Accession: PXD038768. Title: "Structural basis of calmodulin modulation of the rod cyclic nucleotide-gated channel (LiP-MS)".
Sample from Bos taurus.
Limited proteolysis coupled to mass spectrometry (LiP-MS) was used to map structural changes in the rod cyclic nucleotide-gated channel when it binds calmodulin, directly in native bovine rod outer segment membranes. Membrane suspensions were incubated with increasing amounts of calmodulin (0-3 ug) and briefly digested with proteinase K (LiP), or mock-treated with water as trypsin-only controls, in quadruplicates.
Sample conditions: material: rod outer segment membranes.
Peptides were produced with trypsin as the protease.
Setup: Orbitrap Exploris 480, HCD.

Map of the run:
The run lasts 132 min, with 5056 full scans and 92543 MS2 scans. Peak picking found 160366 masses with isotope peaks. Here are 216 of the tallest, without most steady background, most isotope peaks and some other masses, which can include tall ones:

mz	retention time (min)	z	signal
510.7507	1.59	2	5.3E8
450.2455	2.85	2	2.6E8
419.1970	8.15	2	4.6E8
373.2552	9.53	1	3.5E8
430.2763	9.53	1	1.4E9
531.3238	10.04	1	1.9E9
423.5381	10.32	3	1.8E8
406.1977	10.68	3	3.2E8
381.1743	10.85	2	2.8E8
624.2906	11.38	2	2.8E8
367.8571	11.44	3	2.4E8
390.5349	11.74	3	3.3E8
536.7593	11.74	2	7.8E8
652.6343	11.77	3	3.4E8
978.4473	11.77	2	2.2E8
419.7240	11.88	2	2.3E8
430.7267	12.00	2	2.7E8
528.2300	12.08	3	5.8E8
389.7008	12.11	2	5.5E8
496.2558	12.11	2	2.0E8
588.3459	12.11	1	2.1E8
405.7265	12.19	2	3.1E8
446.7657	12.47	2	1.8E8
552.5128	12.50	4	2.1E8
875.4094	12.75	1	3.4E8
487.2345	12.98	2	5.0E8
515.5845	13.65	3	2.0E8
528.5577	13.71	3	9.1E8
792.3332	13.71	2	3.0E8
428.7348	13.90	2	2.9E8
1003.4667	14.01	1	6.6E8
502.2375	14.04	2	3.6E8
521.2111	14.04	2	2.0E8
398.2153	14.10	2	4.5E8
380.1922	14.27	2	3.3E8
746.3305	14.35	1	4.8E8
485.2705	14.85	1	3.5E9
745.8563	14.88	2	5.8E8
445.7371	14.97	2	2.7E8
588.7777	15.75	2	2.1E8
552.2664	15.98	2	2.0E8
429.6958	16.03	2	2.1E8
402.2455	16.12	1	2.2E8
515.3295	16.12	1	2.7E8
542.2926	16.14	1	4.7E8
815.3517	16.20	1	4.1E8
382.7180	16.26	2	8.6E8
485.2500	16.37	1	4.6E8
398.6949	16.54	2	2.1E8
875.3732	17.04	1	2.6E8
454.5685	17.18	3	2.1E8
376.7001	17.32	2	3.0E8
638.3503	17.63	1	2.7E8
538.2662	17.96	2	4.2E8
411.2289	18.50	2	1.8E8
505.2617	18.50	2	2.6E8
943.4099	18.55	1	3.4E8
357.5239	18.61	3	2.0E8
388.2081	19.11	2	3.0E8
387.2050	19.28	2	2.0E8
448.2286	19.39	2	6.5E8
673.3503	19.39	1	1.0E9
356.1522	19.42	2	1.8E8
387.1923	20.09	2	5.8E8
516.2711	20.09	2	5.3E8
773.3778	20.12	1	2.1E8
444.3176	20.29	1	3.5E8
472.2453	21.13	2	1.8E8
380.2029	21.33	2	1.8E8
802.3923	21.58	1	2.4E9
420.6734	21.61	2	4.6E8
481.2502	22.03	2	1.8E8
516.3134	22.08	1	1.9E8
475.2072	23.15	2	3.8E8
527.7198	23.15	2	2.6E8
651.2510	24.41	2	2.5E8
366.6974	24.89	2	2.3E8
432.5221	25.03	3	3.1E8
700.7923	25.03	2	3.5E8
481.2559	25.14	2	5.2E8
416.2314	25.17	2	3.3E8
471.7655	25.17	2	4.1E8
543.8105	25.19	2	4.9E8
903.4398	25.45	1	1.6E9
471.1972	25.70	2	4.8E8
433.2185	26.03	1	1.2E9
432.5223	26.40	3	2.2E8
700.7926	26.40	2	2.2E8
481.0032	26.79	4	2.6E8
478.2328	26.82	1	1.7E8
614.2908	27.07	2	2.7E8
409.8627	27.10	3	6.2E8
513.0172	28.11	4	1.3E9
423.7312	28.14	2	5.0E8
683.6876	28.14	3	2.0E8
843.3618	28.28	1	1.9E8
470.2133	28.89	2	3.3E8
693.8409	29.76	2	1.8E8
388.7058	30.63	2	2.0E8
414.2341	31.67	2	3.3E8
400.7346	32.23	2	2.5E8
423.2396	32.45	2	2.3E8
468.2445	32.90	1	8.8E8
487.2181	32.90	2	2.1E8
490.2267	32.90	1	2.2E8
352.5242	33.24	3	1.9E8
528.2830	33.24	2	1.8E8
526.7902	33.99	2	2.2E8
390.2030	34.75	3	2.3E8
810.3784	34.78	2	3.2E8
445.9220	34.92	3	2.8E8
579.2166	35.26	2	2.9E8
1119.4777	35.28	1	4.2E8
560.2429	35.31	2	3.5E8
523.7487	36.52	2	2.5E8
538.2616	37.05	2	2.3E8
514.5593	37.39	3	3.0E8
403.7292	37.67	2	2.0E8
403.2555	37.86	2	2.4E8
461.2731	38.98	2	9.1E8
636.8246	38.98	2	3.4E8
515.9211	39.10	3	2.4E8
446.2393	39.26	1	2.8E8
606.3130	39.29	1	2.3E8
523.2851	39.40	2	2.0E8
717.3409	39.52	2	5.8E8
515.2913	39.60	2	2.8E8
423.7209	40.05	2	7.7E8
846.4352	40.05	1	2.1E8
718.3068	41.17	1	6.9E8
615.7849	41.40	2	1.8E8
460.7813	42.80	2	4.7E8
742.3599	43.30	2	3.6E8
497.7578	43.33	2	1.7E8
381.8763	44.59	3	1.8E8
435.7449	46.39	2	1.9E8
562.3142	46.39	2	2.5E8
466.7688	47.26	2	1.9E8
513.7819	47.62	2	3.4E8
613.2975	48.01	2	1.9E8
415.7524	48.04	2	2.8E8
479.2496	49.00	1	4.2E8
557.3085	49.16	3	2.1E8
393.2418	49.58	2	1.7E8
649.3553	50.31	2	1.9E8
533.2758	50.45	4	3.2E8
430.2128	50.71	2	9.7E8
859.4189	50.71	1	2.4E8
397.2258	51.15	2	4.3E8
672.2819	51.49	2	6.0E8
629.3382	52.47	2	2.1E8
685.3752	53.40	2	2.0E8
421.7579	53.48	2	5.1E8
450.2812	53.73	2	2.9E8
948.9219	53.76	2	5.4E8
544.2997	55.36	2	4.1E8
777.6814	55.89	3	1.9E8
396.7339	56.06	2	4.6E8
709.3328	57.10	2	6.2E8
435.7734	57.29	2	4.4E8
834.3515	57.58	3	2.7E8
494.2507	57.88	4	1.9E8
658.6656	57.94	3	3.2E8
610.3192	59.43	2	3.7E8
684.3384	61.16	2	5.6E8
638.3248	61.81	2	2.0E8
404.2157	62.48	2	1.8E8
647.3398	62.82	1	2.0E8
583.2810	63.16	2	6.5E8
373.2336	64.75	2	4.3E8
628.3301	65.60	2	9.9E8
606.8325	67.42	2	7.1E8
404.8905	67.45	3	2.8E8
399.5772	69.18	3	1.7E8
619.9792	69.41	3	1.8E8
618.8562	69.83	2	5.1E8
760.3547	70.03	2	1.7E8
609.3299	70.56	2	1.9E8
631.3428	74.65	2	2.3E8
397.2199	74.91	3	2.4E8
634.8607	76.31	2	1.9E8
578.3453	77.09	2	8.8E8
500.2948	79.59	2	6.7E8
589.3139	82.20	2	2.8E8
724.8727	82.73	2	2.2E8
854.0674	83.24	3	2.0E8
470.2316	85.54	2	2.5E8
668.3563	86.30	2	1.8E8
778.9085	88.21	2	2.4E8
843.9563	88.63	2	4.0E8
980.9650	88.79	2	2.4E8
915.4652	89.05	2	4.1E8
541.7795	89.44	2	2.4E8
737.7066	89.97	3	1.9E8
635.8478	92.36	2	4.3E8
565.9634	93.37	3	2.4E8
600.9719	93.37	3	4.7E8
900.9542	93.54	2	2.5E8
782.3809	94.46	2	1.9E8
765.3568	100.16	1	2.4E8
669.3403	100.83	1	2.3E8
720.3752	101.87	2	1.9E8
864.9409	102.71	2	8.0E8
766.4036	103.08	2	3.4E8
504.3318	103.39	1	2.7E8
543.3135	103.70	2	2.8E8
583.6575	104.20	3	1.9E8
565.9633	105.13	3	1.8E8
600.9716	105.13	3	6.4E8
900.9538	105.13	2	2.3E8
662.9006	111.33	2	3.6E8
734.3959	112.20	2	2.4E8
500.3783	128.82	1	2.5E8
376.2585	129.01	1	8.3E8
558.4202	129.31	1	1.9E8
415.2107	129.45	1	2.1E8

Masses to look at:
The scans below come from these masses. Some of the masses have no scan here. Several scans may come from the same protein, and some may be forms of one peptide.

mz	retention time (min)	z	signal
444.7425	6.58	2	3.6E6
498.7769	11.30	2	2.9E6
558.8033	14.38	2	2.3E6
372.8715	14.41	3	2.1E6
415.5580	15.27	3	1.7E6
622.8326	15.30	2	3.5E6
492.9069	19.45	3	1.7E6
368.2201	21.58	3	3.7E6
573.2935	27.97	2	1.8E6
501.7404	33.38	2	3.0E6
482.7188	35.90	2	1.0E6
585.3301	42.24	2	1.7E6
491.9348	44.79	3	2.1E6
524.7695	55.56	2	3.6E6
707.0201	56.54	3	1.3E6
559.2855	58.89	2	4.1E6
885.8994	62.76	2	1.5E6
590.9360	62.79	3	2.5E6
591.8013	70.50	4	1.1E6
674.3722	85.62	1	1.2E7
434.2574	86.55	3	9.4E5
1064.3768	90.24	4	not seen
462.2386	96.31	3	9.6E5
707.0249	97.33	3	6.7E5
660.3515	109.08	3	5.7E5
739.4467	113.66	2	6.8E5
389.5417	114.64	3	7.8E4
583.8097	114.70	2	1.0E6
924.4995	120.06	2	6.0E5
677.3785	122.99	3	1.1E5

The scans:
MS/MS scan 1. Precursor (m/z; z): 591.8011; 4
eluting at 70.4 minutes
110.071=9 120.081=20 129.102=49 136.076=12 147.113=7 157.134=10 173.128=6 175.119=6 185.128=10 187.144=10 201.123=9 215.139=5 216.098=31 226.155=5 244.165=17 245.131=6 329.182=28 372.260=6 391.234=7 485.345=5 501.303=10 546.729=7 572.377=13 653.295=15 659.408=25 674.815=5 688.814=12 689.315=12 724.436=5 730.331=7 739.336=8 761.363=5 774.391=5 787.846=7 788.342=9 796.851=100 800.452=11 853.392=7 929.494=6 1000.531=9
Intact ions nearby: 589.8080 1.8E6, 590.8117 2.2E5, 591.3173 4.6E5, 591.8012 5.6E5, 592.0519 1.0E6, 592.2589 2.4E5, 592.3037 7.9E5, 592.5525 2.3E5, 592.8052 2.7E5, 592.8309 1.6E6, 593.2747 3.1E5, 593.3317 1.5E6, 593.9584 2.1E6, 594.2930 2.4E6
Rank 1: RPGC(cam)FLC(cam)REEATDLSSLKPK (confidence 99%)
Peak identities:
ion	m/z
y(1)+	147.113
y(2)+	244.165
y(3)+	372.260
y(4)+	485.345
y(5)+	572.377
y(6)+	659.408
b(10)++	653.295
b(11)++	688.814
b(12)++	739.336
b(13)++	796.851
b(14)++	853.392
y(1)-H2O+	129.102
y(2)-H2O+	226.155
b(12)-H2O++	730.331
b(13)-H2O++	787.846
b(13)-NH3++	788.342
internal LS-CO	173.128
internal LS	201.123
F immonium	120.081
b(11)++ M+1	689.315

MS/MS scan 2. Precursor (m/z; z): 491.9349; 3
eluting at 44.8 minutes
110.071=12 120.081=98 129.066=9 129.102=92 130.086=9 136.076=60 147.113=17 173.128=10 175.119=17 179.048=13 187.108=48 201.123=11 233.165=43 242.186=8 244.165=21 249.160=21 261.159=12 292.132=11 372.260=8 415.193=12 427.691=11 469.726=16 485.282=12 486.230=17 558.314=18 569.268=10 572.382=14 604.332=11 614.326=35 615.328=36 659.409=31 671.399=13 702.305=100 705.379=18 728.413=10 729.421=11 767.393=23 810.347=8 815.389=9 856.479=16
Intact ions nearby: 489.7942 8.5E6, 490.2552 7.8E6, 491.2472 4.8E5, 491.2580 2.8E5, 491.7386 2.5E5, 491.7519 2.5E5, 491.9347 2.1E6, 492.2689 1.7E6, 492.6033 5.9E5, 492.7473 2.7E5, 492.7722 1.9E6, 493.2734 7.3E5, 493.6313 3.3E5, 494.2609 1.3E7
Relative to scan 1, this peptide measures about 890.39 Da lighter. The peaks in common include that scan's y(1)+, y(2)+, y(3)+, y(5)+ and y(6)+.
Rank 1: REEATDLSSLKPK (confidence 99%)
Peak identities:
ion	m/z
y(1)+	147.113
y(2)+	244.165
y(3)+	372.260
y(5)+	572.382
y(6)+	659.409
b(3)+	415.193
b(4)+	486.230
b(6)+	702.305
b(7)+	815.389
y(1)-H2O+	129.102
y(1)-NH3+	130.086
b(5)-H2O+	569.268

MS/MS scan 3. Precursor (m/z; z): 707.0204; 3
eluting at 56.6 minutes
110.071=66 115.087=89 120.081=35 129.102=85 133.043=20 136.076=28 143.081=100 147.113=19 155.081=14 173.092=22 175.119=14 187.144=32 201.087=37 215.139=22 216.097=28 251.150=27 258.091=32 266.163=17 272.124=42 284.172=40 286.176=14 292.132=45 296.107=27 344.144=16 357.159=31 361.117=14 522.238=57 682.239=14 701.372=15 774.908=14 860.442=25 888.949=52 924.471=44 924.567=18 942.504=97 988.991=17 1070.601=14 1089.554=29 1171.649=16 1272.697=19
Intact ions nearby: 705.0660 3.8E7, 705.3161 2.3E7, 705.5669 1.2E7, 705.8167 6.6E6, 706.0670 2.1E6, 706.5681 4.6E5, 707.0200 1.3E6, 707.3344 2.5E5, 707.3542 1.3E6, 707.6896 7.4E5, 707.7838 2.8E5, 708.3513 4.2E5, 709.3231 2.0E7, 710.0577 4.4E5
Rank 1: AAEAGGNFETTKPGELYVHK (confidence 99%)
Peak identities:
ion	m/z
y(1)+	147.113
y(2)+	284.172
y(8)+	942.504
y(9)+	1070.601
y(10)+	1171.649
y(11)+	1272.697
y(12)++	701.372
y(13)++	774.908
y(15)++	860.442
y(16)++	888.949
y(17)++	924.471
y(18)++	988.991
b(2)+	143.081
b(3)+	272.124
y(1)-H2O+	129.102
y(2)-H2O+	266.163
a(2)+	115.087
internal PG	155.081
internal AE-CO	173.092
internal AE	201.087
H immonium	110.071
F immonium	120.081
Y immonium	136.076

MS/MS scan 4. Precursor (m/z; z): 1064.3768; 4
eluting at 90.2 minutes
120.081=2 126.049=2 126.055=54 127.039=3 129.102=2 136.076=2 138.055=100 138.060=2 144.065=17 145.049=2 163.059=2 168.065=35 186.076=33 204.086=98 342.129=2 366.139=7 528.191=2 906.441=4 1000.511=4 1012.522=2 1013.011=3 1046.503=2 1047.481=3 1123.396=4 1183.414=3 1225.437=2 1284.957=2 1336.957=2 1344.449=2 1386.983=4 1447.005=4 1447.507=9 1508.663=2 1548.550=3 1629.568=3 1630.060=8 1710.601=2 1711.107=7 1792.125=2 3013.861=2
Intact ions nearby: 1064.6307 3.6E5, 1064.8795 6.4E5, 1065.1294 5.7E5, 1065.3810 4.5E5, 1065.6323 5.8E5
Rank 1: unassigned

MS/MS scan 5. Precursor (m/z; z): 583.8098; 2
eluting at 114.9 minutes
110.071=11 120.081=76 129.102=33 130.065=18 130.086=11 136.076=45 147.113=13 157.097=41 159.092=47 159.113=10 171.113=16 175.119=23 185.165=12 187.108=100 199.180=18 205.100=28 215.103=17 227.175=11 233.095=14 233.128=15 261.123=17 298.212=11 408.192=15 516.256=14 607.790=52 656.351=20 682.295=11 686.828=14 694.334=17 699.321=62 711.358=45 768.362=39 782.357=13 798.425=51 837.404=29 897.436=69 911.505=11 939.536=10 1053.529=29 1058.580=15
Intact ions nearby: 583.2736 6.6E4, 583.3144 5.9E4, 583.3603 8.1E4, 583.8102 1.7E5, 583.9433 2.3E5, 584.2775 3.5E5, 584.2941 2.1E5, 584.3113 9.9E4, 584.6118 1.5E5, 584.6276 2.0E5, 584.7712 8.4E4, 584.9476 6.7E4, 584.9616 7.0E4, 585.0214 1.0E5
Rank 1: LGVWQNFFR (confidence 99%)
Peak identities:
ion	m/z
y(1)+	175.119
y(5)+	711.358
y(6)+	897.436
y(8)+	1053.529
b(2)+	171.113
y(5)-NH3+	694.334
F immonium	120.081
W immonium	159.092

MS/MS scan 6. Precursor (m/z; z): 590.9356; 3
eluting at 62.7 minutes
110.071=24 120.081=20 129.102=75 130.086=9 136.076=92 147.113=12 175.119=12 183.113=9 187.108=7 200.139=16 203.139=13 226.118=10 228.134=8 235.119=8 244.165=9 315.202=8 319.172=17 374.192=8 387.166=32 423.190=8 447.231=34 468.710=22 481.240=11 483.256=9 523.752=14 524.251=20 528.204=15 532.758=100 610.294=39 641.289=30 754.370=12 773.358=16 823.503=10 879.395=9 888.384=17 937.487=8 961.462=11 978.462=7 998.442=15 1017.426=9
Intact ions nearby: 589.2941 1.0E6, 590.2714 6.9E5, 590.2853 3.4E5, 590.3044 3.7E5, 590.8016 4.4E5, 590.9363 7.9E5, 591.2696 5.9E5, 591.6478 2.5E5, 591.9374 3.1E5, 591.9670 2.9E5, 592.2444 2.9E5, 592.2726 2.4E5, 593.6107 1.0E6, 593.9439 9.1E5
Rank 1: SSHSELLEDYYQSGR (confidence 99%)
Peak identities:
ion	m/z
y(1)+	175.119
y(3)+	319.172
y(4)+	447.231
y(5)+	610.294
y(6)+	773.358
y(7)+	888.384
y(8)+	1017.426
b(5)+	528.204
b(6)+	641.289
b(7)+	754.370
b(9)+	998.442
H immonium	110.071
Y immonium	136.076

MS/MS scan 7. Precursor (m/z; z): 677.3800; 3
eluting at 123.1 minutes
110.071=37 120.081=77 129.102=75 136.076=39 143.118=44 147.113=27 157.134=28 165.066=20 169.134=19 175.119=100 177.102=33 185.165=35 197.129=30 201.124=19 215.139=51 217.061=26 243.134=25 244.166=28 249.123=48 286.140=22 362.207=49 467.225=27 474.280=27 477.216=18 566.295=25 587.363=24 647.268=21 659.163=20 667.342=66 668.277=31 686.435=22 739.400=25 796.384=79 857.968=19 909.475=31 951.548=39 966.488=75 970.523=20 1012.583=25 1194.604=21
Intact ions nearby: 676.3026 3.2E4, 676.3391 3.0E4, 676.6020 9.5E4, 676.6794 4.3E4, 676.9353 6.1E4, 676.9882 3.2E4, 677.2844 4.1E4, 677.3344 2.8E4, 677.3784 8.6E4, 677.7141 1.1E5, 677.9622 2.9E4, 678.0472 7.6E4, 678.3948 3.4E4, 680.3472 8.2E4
Rank 1: VLKPLDAVDLGLETVYER (confidence 99%)
Peak identities:
ion	m/z
y(1)+	175.119
y(3)+	467.225
y(4)+	566.295
y(5)+	667.342
y(6)+	796.384
y(7)+	909.475
y(8)+	966.488
y(10)+	1194.604
b(9)+	951.548
a(2)+	185.165
internal DAV	286.140
Y immonium	136.076

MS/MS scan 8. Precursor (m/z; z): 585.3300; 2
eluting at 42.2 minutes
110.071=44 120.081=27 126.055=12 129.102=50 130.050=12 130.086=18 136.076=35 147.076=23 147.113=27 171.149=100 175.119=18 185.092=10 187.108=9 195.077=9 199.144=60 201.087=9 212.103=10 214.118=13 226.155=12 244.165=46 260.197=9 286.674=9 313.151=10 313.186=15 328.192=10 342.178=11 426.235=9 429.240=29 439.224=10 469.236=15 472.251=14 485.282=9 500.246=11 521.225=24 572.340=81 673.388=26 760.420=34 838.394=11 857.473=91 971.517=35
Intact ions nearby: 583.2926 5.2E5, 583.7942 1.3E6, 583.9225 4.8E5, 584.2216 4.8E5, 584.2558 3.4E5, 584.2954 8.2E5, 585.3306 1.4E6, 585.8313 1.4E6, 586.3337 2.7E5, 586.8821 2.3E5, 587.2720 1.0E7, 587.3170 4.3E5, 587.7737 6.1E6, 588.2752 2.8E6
Rank 1: VVNPSTPSQLK (confidence 99%)
Peak identities:
ion	m/z
y(1)+	147.113
y(2)+	260.197
y(5)+	572.340
y(5)++	286.674
y(6)+	673.388
y(7)+	760.420
y(8)+	857.473
y(8)++	429.240
y(9)+	971.517
b(2)+	199.144
b(3)+	313.186
y(1)-H2O+	129.102
y(1)-NH3+	130.086
y(6)-H2O++	328.192
a(2)+	171.149
internal PS	185.092
internal NP	212.103
internal VN	214.118
internal PSQ	313.151
internal PSQL	426.235

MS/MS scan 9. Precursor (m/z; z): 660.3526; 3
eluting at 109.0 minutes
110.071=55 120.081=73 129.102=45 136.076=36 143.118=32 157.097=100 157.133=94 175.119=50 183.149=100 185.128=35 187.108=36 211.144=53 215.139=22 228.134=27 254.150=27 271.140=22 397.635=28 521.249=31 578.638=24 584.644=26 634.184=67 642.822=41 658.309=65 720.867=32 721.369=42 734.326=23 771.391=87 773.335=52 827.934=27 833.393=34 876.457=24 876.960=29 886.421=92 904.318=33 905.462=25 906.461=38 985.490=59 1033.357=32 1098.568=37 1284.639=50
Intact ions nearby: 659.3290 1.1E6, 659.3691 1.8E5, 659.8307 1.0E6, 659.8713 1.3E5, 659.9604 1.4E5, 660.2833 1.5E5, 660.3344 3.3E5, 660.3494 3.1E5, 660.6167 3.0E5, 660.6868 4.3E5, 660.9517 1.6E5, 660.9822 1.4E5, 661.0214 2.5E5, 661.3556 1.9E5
Rank 1: VGAPLTGVGELVLDHSC(cam)VR (confidence 99%)
Peak identities:
ion	m/z
y(1)+	175.119
y(4)+	521.249
y(5)+	658.309
y(6)+	773.335
y(7)+	886.421
y(8)+	985.490
y(9)+	1098.568
y(11)+	1284.639
y(11)++	642.822
y(13)++	720.867
y(14)++	771.391
y(15)++	827.934
y(16)++	876.457
y(16)+++	584.644
b(2)+	157.097
b(3)+	228.134
a(2)+	129.102
internal PL-CO	183.149
internal PL	211.144
internal LT	215.139
H immonium	110.071
y(13)++ M+1	721.369
y(16)++ M+1	876.960

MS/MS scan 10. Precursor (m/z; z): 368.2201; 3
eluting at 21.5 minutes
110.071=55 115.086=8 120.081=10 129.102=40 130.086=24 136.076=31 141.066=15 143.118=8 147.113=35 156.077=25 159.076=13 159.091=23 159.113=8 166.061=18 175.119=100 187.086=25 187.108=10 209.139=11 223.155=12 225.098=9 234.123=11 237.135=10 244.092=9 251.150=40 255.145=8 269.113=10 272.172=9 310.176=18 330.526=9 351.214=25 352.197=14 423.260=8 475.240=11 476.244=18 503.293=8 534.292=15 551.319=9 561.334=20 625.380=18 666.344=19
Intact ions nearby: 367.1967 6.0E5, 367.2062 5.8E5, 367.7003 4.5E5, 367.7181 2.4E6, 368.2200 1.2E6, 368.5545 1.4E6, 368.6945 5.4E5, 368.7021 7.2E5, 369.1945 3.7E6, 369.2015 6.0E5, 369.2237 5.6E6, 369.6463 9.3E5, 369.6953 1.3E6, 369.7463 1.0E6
Rank 1: LHVQPQRPK (confidence 95%)
Peak identities:
ion	m/z
y(1)+	147.113
y(5)+	625.380
y(8)+++	330.526
b(2)+	251.150
b(6)++	352.197
y(1)-H2O+	129.102
y(1)-NH3+	130.086
a(2)+	223.155
H immonium	110.071

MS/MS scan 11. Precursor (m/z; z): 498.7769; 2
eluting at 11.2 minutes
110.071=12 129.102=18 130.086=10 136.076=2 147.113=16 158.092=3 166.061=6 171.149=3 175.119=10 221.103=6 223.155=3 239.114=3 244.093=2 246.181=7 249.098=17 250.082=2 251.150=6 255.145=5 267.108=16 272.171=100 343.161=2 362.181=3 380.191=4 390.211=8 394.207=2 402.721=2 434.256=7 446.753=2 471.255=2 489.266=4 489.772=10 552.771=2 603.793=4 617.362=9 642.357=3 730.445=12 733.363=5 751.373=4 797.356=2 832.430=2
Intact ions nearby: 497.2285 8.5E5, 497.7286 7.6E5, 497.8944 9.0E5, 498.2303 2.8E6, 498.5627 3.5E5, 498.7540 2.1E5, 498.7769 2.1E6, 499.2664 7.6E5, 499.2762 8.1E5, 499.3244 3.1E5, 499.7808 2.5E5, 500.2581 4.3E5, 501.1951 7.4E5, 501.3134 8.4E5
Rank 1: EHIKNEVK (confidence 99%)
Peak identities:
ion	m/z
y(1)+	147.113
y(2)+	246.181
y(4)+	489.266
y(5)+	617.362
y(6)+	730.445
y(7)++	434.256
b(2)+	267.108
b(3)+	380.191
b(6)+	751.373
y(1)-H2O+	129.102
y(1)-NH3+	130.086
y(4)-H2O+	471.255
b(2)-H2O+	249.098
b(3)-H2O+	362.181
b(6)-H2O+	733.363
b(7)-H2O+	832.430
a(2)+	239.114
precursor-H2O++	489.772
internal HI-CO	223.155
internal NE	244.093
internal HI	251.150
internal NEV	343.161
H immonium	110.071

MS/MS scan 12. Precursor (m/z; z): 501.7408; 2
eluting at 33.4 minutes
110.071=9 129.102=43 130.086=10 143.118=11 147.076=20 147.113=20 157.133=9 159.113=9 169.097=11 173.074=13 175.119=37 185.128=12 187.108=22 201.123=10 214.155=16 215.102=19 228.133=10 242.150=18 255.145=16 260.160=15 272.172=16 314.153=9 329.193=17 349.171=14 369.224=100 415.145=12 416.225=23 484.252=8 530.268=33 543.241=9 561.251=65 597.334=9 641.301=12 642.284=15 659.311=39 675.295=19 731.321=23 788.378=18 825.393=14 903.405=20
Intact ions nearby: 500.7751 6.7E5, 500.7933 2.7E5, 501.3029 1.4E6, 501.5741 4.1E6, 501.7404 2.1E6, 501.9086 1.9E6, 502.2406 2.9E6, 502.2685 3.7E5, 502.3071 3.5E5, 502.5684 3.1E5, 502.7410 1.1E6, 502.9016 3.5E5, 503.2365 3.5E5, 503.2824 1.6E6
Rank 1: VDLNPDSDK (confidence 99%)
Peak identities:
ion	m/z
y(1)+	147.113
y(3)+	349.171
y(5)+	561.251
y(6)+	675.295
y(7)+	788.378
y(8)+	903.405
b(2)+	215.102
y(1)-H2O+	129.102
y(1)-NH3+	130.086
y(5)-H2O+	543.241
a(2)+	187.108
internal PDSD	415.145

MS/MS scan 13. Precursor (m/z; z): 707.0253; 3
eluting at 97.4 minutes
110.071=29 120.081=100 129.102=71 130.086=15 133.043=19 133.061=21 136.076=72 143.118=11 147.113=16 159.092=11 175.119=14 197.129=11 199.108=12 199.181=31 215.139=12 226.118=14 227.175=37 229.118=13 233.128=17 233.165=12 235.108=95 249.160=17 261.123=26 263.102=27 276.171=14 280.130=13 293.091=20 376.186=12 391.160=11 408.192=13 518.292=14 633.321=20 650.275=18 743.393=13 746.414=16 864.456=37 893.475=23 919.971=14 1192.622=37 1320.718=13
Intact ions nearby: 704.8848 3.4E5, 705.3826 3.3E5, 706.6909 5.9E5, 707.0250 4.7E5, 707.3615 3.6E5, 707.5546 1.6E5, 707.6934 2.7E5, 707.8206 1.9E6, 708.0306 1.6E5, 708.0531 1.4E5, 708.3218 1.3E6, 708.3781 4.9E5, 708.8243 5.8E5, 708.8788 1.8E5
Rank 1: DFQPYFKGEIFLDENKK as its M+1 isotope (confidence 99%)
Peak identities:
ion	m/z
y(1)+	147.113
y(4)+	518.292
y(5)+	633.321
y(6)+	746.414
y(7)+	893.475
y(10)+	1192.622
y(11)+	1320.718
y(14)++	864.456
b(2)+	263.102
b(3)+	391.160
y(1)-H2O+	129.102
y(1)-NH3+	130.086
y(15)-NH3++	919.971
a(2)+	235.108
internal QP	226.118
internal LD	229.118
internal PY-CO	233.128
internal PY	261.123
internal FK	276.171
internal FLD	376.186
internal PYF	408.192
F immonium	120.081
Y immonium	136.076

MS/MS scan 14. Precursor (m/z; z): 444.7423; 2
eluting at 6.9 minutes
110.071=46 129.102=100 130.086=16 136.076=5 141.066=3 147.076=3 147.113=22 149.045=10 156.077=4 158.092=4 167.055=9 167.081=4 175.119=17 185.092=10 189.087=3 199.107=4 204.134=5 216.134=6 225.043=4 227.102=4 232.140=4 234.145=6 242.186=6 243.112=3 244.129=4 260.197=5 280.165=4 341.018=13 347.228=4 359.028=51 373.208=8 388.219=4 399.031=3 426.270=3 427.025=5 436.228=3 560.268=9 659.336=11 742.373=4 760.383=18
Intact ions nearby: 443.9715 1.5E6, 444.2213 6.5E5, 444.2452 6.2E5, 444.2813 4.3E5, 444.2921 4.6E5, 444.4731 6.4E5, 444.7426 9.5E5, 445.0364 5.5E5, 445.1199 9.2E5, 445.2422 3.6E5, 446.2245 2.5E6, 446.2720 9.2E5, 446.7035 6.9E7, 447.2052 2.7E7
Rank 1: unidentified

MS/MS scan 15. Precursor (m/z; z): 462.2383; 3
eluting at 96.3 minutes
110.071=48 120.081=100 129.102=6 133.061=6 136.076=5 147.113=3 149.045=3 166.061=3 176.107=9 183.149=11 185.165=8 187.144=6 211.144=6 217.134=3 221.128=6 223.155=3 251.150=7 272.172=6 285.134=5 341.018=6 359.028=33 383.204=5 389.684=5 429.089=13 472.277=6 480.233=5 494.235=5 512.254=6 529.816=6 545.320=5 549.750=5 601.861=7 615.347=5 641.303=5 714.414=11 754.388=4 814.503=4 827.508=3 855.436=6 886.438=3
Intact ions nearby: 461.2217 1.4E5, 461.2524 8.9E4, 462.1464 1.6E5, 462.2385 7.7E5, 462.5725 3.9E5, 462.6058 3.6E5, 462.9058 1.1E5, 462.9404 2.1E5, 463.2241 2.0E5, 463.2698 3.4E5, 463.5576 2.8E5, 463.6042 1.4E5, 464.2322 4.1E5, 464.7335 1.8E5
Rank 1: FTLHDQLFHLN (confidence 75%)
Peak identities:
ion	m/z
y(1)+	133.061
y(3)+	383.204
y(7)+	886.438
y(8)++	512.254
b(7)+	855.436
y(6)-NH3+	754.388
a(2)+	221.128
internal LH-CO	223.155
internal LH	251.150
internal FH	285.134
internal LHDQ	494.235
H immonium	110.071
F immonium	120.081

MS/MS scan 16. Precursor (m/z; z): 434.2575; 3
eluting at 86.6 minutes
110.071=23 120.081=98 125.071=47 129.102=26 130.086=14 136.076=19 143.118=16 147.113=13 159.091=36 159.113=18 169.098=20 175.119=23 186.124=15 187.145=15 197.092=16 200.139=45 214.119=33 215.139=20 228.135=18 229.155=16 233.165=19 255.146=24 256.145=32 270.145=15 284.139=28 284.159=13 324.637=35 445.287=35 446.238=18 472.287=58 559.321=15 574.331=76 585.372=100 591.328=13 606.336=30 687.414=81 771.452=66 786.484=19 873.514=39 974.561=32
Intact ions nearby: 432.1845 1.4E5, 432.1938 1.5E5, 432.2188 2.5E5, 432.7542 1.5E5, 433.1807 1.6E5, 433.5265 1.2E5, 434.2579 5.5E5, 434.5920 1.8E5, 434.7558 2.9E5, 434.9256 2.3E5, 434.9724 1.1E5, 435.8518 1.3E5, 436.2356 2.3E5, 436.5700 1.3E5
Rank 1: VNLTSVLEAARK (confidence 99%)
Peak identities:
ion	m/z
y(1)+	147.113
y(4)+	445.287
y(5)+	574.331
y(6)+	687.414
y(7)+	786.484
y(8)+	873.514
y(9)+	974.561
b(2)+	214.119
y(1)-H2O+	129.102
y(1)-NH3+	130.086
b(2)-NH3+	197.092
a(2)+	186.124

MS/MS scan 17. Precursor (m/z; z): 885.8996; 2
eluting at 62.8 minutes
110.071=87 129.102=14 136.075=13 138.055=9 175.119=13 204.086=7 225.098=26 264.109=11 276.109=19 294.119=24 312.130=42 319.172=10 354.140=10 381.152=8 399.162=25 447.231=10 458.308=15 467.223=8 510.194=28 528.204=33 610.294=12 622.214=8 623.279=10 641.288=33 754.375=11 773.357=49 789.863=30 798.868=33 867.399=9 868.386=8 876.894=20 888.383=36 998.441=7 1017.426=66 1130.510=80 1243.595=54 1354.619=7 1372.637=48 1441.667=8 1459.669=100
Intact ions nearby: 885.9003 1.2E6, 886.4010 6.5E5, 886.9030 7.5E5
The same neutral mass as scan 6, at another charge and at about the same time. The peaks in common include that scan's b(9)+, y(1)+, y(3)+, y(4)+, y(5)+, y(6)+, y(7)+ and y(8)+.
Rank 1: SSHSELLEDYYQSGR (confidence 99%)
Peak identities:
ion	m/z
y(1)+	175.119
y(3)+	319.172
y(4)+	447.231
y(5)+	610.294
y(6)+	773.357
y(7)+	888.383
y(8)+	1017.426
y(9)+	1130.510
y(10)+	1243.595
y(11)+	1372.637
y(12)+	1459.669
y(13)++	798.868
b(3)+	312.130
b(4)+	399.162
b(5)+	528.204
b(6)+	641.288
b(7)+	754.375
b(9)+	998.441
y(11)-H2O+	1354.619
y(12)-H2O+	1441.667
y(13)-H2O++	789.863
b(3)-H2O+	294.119
b(4)-H2O+	381.152
b(5)-H2O+	510.194
b(6)-H2O+	623.279
precursor-H2O++	876.894
internal SH	225.098
internal HSE	354.140
internal HSEL	467.223
H immonium	110.071
Y immonium	136.075

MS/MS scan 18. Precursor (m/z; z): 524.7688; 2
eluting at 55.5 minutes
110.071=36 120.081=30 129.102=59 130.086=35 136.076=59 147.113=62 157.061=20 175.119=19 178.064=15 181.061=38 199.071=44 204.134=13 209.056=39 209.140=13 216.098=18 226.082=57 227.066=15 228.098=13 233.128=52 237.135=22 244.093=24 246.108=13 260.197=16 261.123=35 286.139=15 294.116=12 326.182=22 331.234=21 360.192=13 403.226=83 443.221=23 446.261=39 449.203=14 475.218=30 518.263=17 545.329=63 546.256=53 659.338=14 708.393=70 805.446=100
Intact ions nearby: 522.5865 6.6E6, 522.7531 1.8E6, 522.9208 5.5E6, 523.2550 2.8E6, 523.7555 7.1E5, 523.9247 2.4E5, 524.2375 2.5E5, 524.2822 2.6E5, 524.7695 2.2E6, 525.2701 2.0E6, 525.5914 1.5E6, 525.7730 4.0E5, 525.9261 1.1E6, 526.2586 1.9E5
Rank 1: ENPYVDAIK (confidence 99%)
Peak identities:
ion	m/z
y(1)+	147.113
y(2)+	260.197
y(3)+	331.234
y(4)+	446.261
y(5)+	545.329
y(6)+	708.393
y(7)+	805.446
y(7)++	403.226
b(2)+	244.093
y(1)-H2O+	129.102
y(1)-NH3+	130.086
b(2)-H2O+	226.082
b(2)-NH3+	227.066
a(2)+	216.098
internal PY-CO	233.128
internal PY	261.123
internal VDA	286.139
internal PYV	360.192
internal YVDA	449.203
internal PYVD	475.218
internal PYVDA	546.256
internal PYVDAI	659.338
Y immonium	136.076

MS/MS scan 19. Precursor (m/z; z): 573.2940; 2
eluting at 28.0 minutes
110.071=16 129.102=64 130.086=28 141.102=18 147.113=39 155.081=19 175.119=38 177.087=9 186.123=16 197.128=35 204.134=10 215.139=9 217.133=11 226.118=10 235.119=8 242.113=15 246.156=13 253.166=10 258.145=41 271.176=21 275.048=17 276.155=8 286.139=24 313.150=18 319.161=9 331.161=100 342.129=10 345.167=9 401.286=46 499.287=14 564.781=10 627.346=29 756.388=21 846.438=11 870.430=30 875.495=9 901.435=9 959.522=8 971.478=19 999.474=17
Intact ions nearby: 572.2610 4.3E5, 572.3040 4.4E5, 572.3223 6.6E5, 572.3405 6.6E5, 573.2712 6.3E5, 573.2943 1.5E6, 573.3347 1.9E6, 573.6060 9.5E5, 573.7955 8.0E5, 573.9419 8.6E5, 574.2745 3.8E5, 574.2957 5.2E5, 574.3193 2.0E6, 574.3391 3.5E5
Rank 1: LRLEDENEK (confidence 98%)
Peak identities:
ion	m/z
y(1)+	147.113
y(2)+	276.155
b(5)+	627.346
b(6)+	756.388
b(7)+	870.430
b(8)+	999.474
y(1)-H2O+	129.102
y(1)-NH3+	130.086
y(2)-H2O+	258.145
b(2)-NH3+	253.166
a(8)+	971.478
precursor-NH3++	564.781

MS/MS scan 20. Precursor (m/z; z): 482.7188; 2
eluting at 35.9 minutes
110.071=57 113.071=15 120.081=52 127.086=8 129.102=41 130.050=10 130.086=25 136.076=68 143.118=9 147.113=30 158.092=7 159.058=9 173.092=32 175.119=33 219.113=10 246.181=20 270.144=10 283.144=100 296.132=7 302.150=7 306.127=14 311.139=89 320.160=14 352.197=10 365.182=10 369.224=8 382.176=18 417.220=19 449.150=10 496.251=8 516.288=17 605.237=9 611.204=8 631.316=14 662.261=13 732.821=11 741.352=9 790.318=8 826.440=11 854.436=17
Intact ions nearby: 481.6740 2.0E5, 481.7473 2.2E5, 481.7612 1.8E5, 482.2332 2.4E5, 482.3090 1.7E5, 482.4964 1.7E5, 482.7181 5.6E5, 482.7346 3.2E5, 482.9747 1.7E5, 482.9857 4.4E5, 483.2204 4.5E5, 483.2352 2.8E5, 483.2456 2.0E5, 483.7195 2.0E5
Rank 1: no peptide assigned

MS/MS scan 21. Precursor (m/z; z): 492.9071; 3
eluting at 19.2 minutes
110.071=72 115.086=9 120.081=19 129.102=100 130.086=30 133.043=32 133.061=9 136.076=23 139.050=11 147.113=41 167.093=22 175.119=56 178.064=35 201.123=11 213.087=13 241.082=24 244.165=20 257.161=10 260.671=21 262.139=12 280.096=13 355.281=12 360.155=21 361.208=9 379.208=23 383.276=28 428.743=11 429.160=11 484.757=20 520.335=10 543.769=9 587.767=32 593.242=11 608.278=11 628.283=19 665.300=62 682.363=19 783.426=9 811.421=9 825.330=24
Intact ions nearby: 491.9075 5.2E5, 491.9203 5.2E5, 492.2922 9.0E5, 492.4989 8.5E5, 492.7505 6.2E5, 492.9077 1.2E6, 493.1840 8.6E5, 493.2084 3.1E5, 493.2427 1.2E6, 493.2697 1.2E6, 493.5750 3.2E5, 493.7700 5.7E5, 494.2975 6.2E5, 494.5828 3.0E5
Rank 1: RIIHGSGYSDEDK (confidence 99%)
Peak identities:
ion	m/z
y(1)+	147.113
y(2)+	262.139
y(5)+	593.242
b(3)+	383.276
b(4)+	520.335
b(4)++	260.671
b(7)++	361.208
b(10)++	543.769
y(1)-H2O+	129.102
y(1)-NH3+	130.086
a(3)+	355.281
H immonium	110.071
Y immonium	136.076

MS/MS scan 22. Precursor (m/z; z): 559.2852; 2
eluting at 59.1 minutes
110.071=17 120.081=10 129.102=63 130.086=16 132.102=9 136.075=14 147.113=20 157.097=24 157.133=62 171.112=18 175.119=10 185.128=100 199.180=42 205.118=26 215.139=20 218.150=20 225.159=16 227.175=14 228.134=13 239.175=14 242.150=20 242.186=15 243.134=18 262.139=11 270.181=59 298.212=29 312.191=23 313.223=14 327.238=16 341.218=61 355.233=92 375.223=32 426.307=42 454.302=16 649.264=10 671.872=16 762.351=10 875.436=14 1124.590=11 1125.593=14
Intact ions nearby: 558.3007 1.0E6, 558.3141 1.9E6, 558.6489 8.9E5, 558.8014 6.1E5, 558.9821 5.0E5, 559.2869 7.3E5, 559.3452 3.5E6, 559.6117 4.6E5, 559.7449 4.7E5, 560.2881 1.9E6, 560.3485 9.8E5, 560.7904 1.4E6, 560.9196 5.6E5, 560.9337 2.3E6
Rank 1: no peptide assigned

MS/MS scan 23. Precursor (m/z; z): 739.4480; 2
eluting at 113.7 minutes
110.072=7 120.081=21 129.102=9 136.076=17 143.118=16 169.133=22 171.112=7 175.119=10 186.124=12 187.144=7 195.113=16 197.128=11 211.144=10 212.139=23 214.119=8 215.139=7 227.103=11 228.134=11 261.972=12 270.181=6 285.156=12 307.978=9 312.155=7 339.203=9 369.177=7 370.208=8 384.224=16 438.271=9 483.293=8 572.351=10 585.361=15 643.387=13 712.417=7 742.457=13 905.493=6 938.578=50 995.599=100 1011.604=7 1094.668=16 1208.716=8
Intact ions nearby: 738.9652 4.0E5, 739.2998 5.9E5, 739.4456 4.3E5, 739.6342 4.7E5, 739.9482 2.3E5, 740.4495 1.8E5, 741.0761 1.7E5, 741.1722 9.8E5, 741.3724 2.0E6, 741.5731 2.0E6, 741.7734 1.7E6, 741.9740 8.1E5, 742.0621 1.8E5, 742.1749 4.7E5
Rank 1: VGINVGPVVAGVIGAR (confidence 99%)
Peak identities:
ion	m/z
y(1)+	175.119
y(6)+	572.351
y(7)+	643.387
y(8)+	742.457
y(10)+	938.578
y(11)+	995.599
y(12)+	1094.668
y(13)+	1208.716
b(3)+	270.181
b(4)+	384.224
b(5)+	483.293
a(2)+	129.102
internal GI-CO	143.118
internal PV-CO	169.133
internal GI	171.112
internal NV-CO	186.124
internal PV	197.128
internal NV	214.119
internal IN	228.134
internal GIN	285.156

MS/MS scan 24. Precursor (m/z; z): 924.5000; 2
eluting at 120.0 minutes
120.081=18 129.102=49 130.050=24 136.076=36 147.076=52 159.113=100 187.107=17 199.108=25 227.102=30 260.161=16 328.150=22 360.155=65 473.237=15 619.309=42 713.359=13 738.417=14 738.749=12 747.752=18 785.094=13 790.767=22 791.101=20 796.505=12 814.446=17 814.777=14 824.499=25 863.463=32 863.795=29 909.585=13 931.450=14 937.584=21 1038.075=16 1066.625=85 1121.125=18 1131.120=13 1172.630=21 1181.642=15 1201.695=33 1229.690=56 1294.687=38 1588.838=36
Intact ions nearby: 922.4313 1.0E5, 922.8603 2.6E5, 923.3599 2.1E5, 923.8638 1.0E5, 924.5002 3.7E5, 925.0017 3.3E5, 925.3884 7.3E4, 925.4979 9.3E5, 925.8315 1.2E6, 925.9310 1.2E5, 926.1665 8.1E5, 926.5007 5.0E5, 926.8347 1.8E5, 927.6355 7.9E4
Rank 1: VRVPTTGIIEYPFDLQ (confidence 90%)
Peak identities:
ion	m/z
y(1)+	147.076
y(2)+	260.161
y(5)+	619.309
b(8)+	824.499
b(9)+	937.584
b(10)+	1066.625
b(11)+	1229.690
b(14)+	1588.838
y(1)-NH3+	130.050
a(8)+	796.505
a(9)+	909.585
a(11)+	1201.695
internal PFD	360.155
internal PFDL	473.237
F immonium	120.081
Y immonium	136.076

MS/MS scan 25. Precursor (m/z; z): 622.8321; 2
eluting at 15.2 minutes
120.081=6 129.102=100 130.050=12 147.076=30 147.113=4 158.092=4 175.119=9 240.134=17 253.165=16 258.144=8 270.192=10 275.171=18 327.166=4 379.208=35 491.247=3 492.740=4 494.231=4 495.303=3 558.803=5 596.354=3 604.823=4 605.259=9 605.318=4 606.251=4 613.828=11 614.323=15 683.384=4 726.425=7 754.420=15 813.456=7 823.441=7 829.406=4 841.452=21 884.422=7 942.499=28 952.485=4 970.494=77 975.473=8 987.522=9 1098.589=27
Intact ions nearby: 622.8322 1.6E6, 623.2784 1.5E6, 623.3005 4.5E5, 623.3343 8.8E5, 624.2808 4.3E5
Rank 1: IRPQTSASEKQ (confidence 99%)
Peak identities:
ion	m/z
y(1)+	147.076
y(2)+	275.171
y(4)+	491.247
y(9)+	975.473
b(2)+	270.192
b(4)+	495.303
b(5)+	596.354
b(6)+	683.384
b(7)+	754.420
b(8)+	841.452
b(9)+	970.494
b(10)+	1098.589
y(1)-NH3+	130.050
y(2)-NH3+	258.144
b(2)-NH3+	253.165
b(8)-H2O+	823.441
b(9)-H2O+	952.485
a(7)+	726.425
a(8)+	813.456
a(9)+	942.499
precursor-H2O++	613.828
precursor-NH3++	614.323
internal PQT	327.166

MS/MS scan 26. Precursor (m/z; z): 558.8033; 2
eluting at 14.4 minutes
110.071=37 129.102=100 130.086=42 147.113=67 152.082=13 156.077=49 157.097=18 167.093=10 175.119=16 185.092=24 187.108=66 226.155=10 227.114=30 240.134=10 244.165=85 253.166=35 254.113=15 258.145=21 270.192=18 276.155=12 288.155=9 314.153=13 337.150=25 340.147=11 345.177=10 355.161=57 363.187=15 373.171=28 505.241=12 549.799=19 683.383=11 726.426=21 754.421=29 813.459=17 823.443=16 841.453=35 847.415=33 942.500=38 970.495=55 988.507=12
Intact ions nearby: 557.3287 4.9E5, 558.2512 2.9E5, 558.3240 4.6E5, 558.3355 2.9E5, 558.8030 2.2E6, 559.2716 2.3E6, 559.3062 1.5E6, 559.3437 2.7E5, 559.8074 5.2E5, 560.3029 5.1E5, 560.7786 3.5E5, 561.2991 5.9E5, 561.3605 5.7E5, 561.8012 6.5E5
Against scan 25, this peptide measures about 128.06 Da lighter. Shared peaks include that scan's b(2)+, b(6)+, b(7)+, b(8)+ and b(9)+. Moved by the same mass: scan 25's y(2)+ to 147.113 (y(1)+ here), y(4)+ to 363.187 (y(3)+ here), y(9)+ to 847.415 (y(8)+ here).
Rank 1: IRPQTSASEK (confidence 99%)
Peak identities:
ion	m/z
y(1)+	147.113
y(2)+	276.155
y(3)+	363.187
y(8)+	847.415
b(2)+	270.192
b(6)+	683.383
b(7)+	754.421
b(8)+	841.453
b(9)+	970.495
y(1)-H2O+	129.102
y(1)-NH3+	130.086
y(2)-H2O+	258.145
y(3)-H2O+	345.177
b(2)-NH3+	253.166
b(8)-H2O+	823.443
a(7)+	726.426
a(8)+	813.459
a(9)+	942.500
precursor-H2O++	549.799

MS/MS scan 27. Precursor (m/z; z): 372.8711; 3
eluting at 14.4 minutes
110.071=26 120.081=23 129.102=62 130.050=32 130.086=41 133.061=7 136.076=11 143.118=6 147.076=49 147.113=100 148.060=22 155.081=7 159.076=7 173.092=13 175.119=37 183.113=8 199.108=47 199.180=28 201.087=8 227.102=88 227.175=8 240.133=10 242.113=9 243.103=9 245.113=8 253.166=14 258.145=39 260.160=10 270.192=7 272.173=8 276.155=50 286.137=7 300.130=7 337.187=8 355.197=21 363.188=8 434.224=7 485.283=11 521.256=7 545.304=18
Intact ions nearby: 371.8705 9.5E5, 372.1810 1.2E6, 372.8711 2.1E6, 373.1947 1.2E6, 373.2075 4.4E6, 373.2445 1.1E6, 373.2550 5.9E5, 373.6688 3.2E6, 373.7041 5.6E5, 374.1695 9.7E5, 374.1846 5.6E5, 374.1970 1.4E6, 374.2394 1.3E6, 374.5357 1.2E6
Same neutral mass as scan 26, in a different charge state and at about the same time. Shared peaks include scan 26's b(2)+, y(1)+, y(2)+ and y(3)+.
Rank 1: IRPQTSASEK (confidence 99%)
Peak identities:
ion	m/z
y(1)+	147.113
y(2)+	276.155
y(3)+	363.188
y(4)+	434.224
y(5)+	521.256
b(2)+	270.192
y(1)-H2O+	129.102
y(1)-NH3+	130.086
y(2)-H2O+	258.145
y(3)-H2O++	173.092
b(2)-NH3+	253.166
b(3)-H2O++	175.119

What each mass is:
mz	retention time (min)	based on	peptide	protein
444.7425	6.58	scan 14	no label	-
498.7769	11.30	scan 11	EHIKNEVK	PRXL2A
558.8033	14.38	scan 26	IRPQTSASEK	PRXL2A
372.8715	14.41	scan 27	IRPQTSASEK	PRXL2A
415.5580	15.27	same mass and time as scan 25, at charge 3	IRPQTSASEKQ	PRXL2A
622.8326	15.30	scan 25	IRPQTSASEKQ	PRXL2A
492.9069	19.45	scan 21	RIIHGSGYSDEDK	GNAQ
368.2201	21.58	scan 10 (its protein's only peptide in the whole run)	LHVQPQRPK	SLIRP (rests on one peptide)
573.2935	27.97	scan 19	LRLEDENEK	ADCY1
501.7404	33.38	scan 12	VDLNPDSDK	GNAQ
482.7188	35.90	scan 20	no label	-
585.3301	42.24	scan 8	VVNPSTPSQLK	ACOT8
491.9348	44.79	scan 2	REEATDLSSLKPK	PRXL2A
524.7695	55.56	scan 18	ENPYVDAIK	GNAQ
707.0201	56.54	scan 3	AAEAGGNFETTKPGELYVHK	NNT
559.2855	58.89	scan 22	no label	-
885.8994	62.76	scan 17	SSHSELLEDYYQSGR	ABCD3
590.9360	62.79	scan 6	SSHSELLEDYYQSGR	ABCD3
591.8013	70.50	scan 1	RPGC(cam)FLC(cam)REEATDLSSLKPK	PRXL2A
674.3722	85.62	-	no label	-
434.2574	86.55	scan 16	VNLTSVLEAARK	PRXL2A
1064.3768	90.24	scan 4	no label	-
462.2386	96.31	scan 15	FTLHDQLFHLN (uncertain)	PCYOX1L, if the peptide is right
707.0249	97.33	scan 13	DFQPYFKGEIFLDENKK as its M+1 isotope	PRXL2A
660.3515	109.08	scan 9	VGAPLTGVGELVLDHSC(cam)VR	MUL1
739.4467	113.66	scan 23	VGINVGPVVAGVIGAR	ADCY1
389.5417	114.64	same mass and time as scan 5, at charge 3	LGVWQNFFR	PRXL2A
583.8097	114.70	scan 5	LGVWQNFFR	PRXL2A
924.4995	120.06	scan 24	VRVPTTGIIEYPFDLQ	GNAQ
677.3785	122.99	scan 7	VLKPLDAVDLGLETVYER	MUL1

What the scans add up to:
- Scans 1, 2, 5, 11, 13, 16, 25, 26 and 27: 8 peptides of Peroxiredoxin-like 2A (PRXL2A, Q3ZBK2). These scans cover residues 71-90, 104-128, 145-153 and 196-218 of its 218 residues.
- Scans 7 and 9: 2 peptides of Mitochondrial ubiquitin ligase activator of NFKB 1 (MUL1, E1BGD5). These scans cover residues 141-158 and 191-209 of its 350 residues.
- Scans 12, 18, 21 and 24: 4 peptides of Guanine nucleotide-binding protein subunit alpha (GNAQ, A0AAA9SWA2). These scans cover residues 60-72, 125-133, 182-197 and 314-322 of its 359 residues.
- Scans 19 and 23: 2 peptides of Adenylate cyclase type 1 (ADCY1, P19754). These scans cover residues 256-264 and 980-995 of its 1134 residues.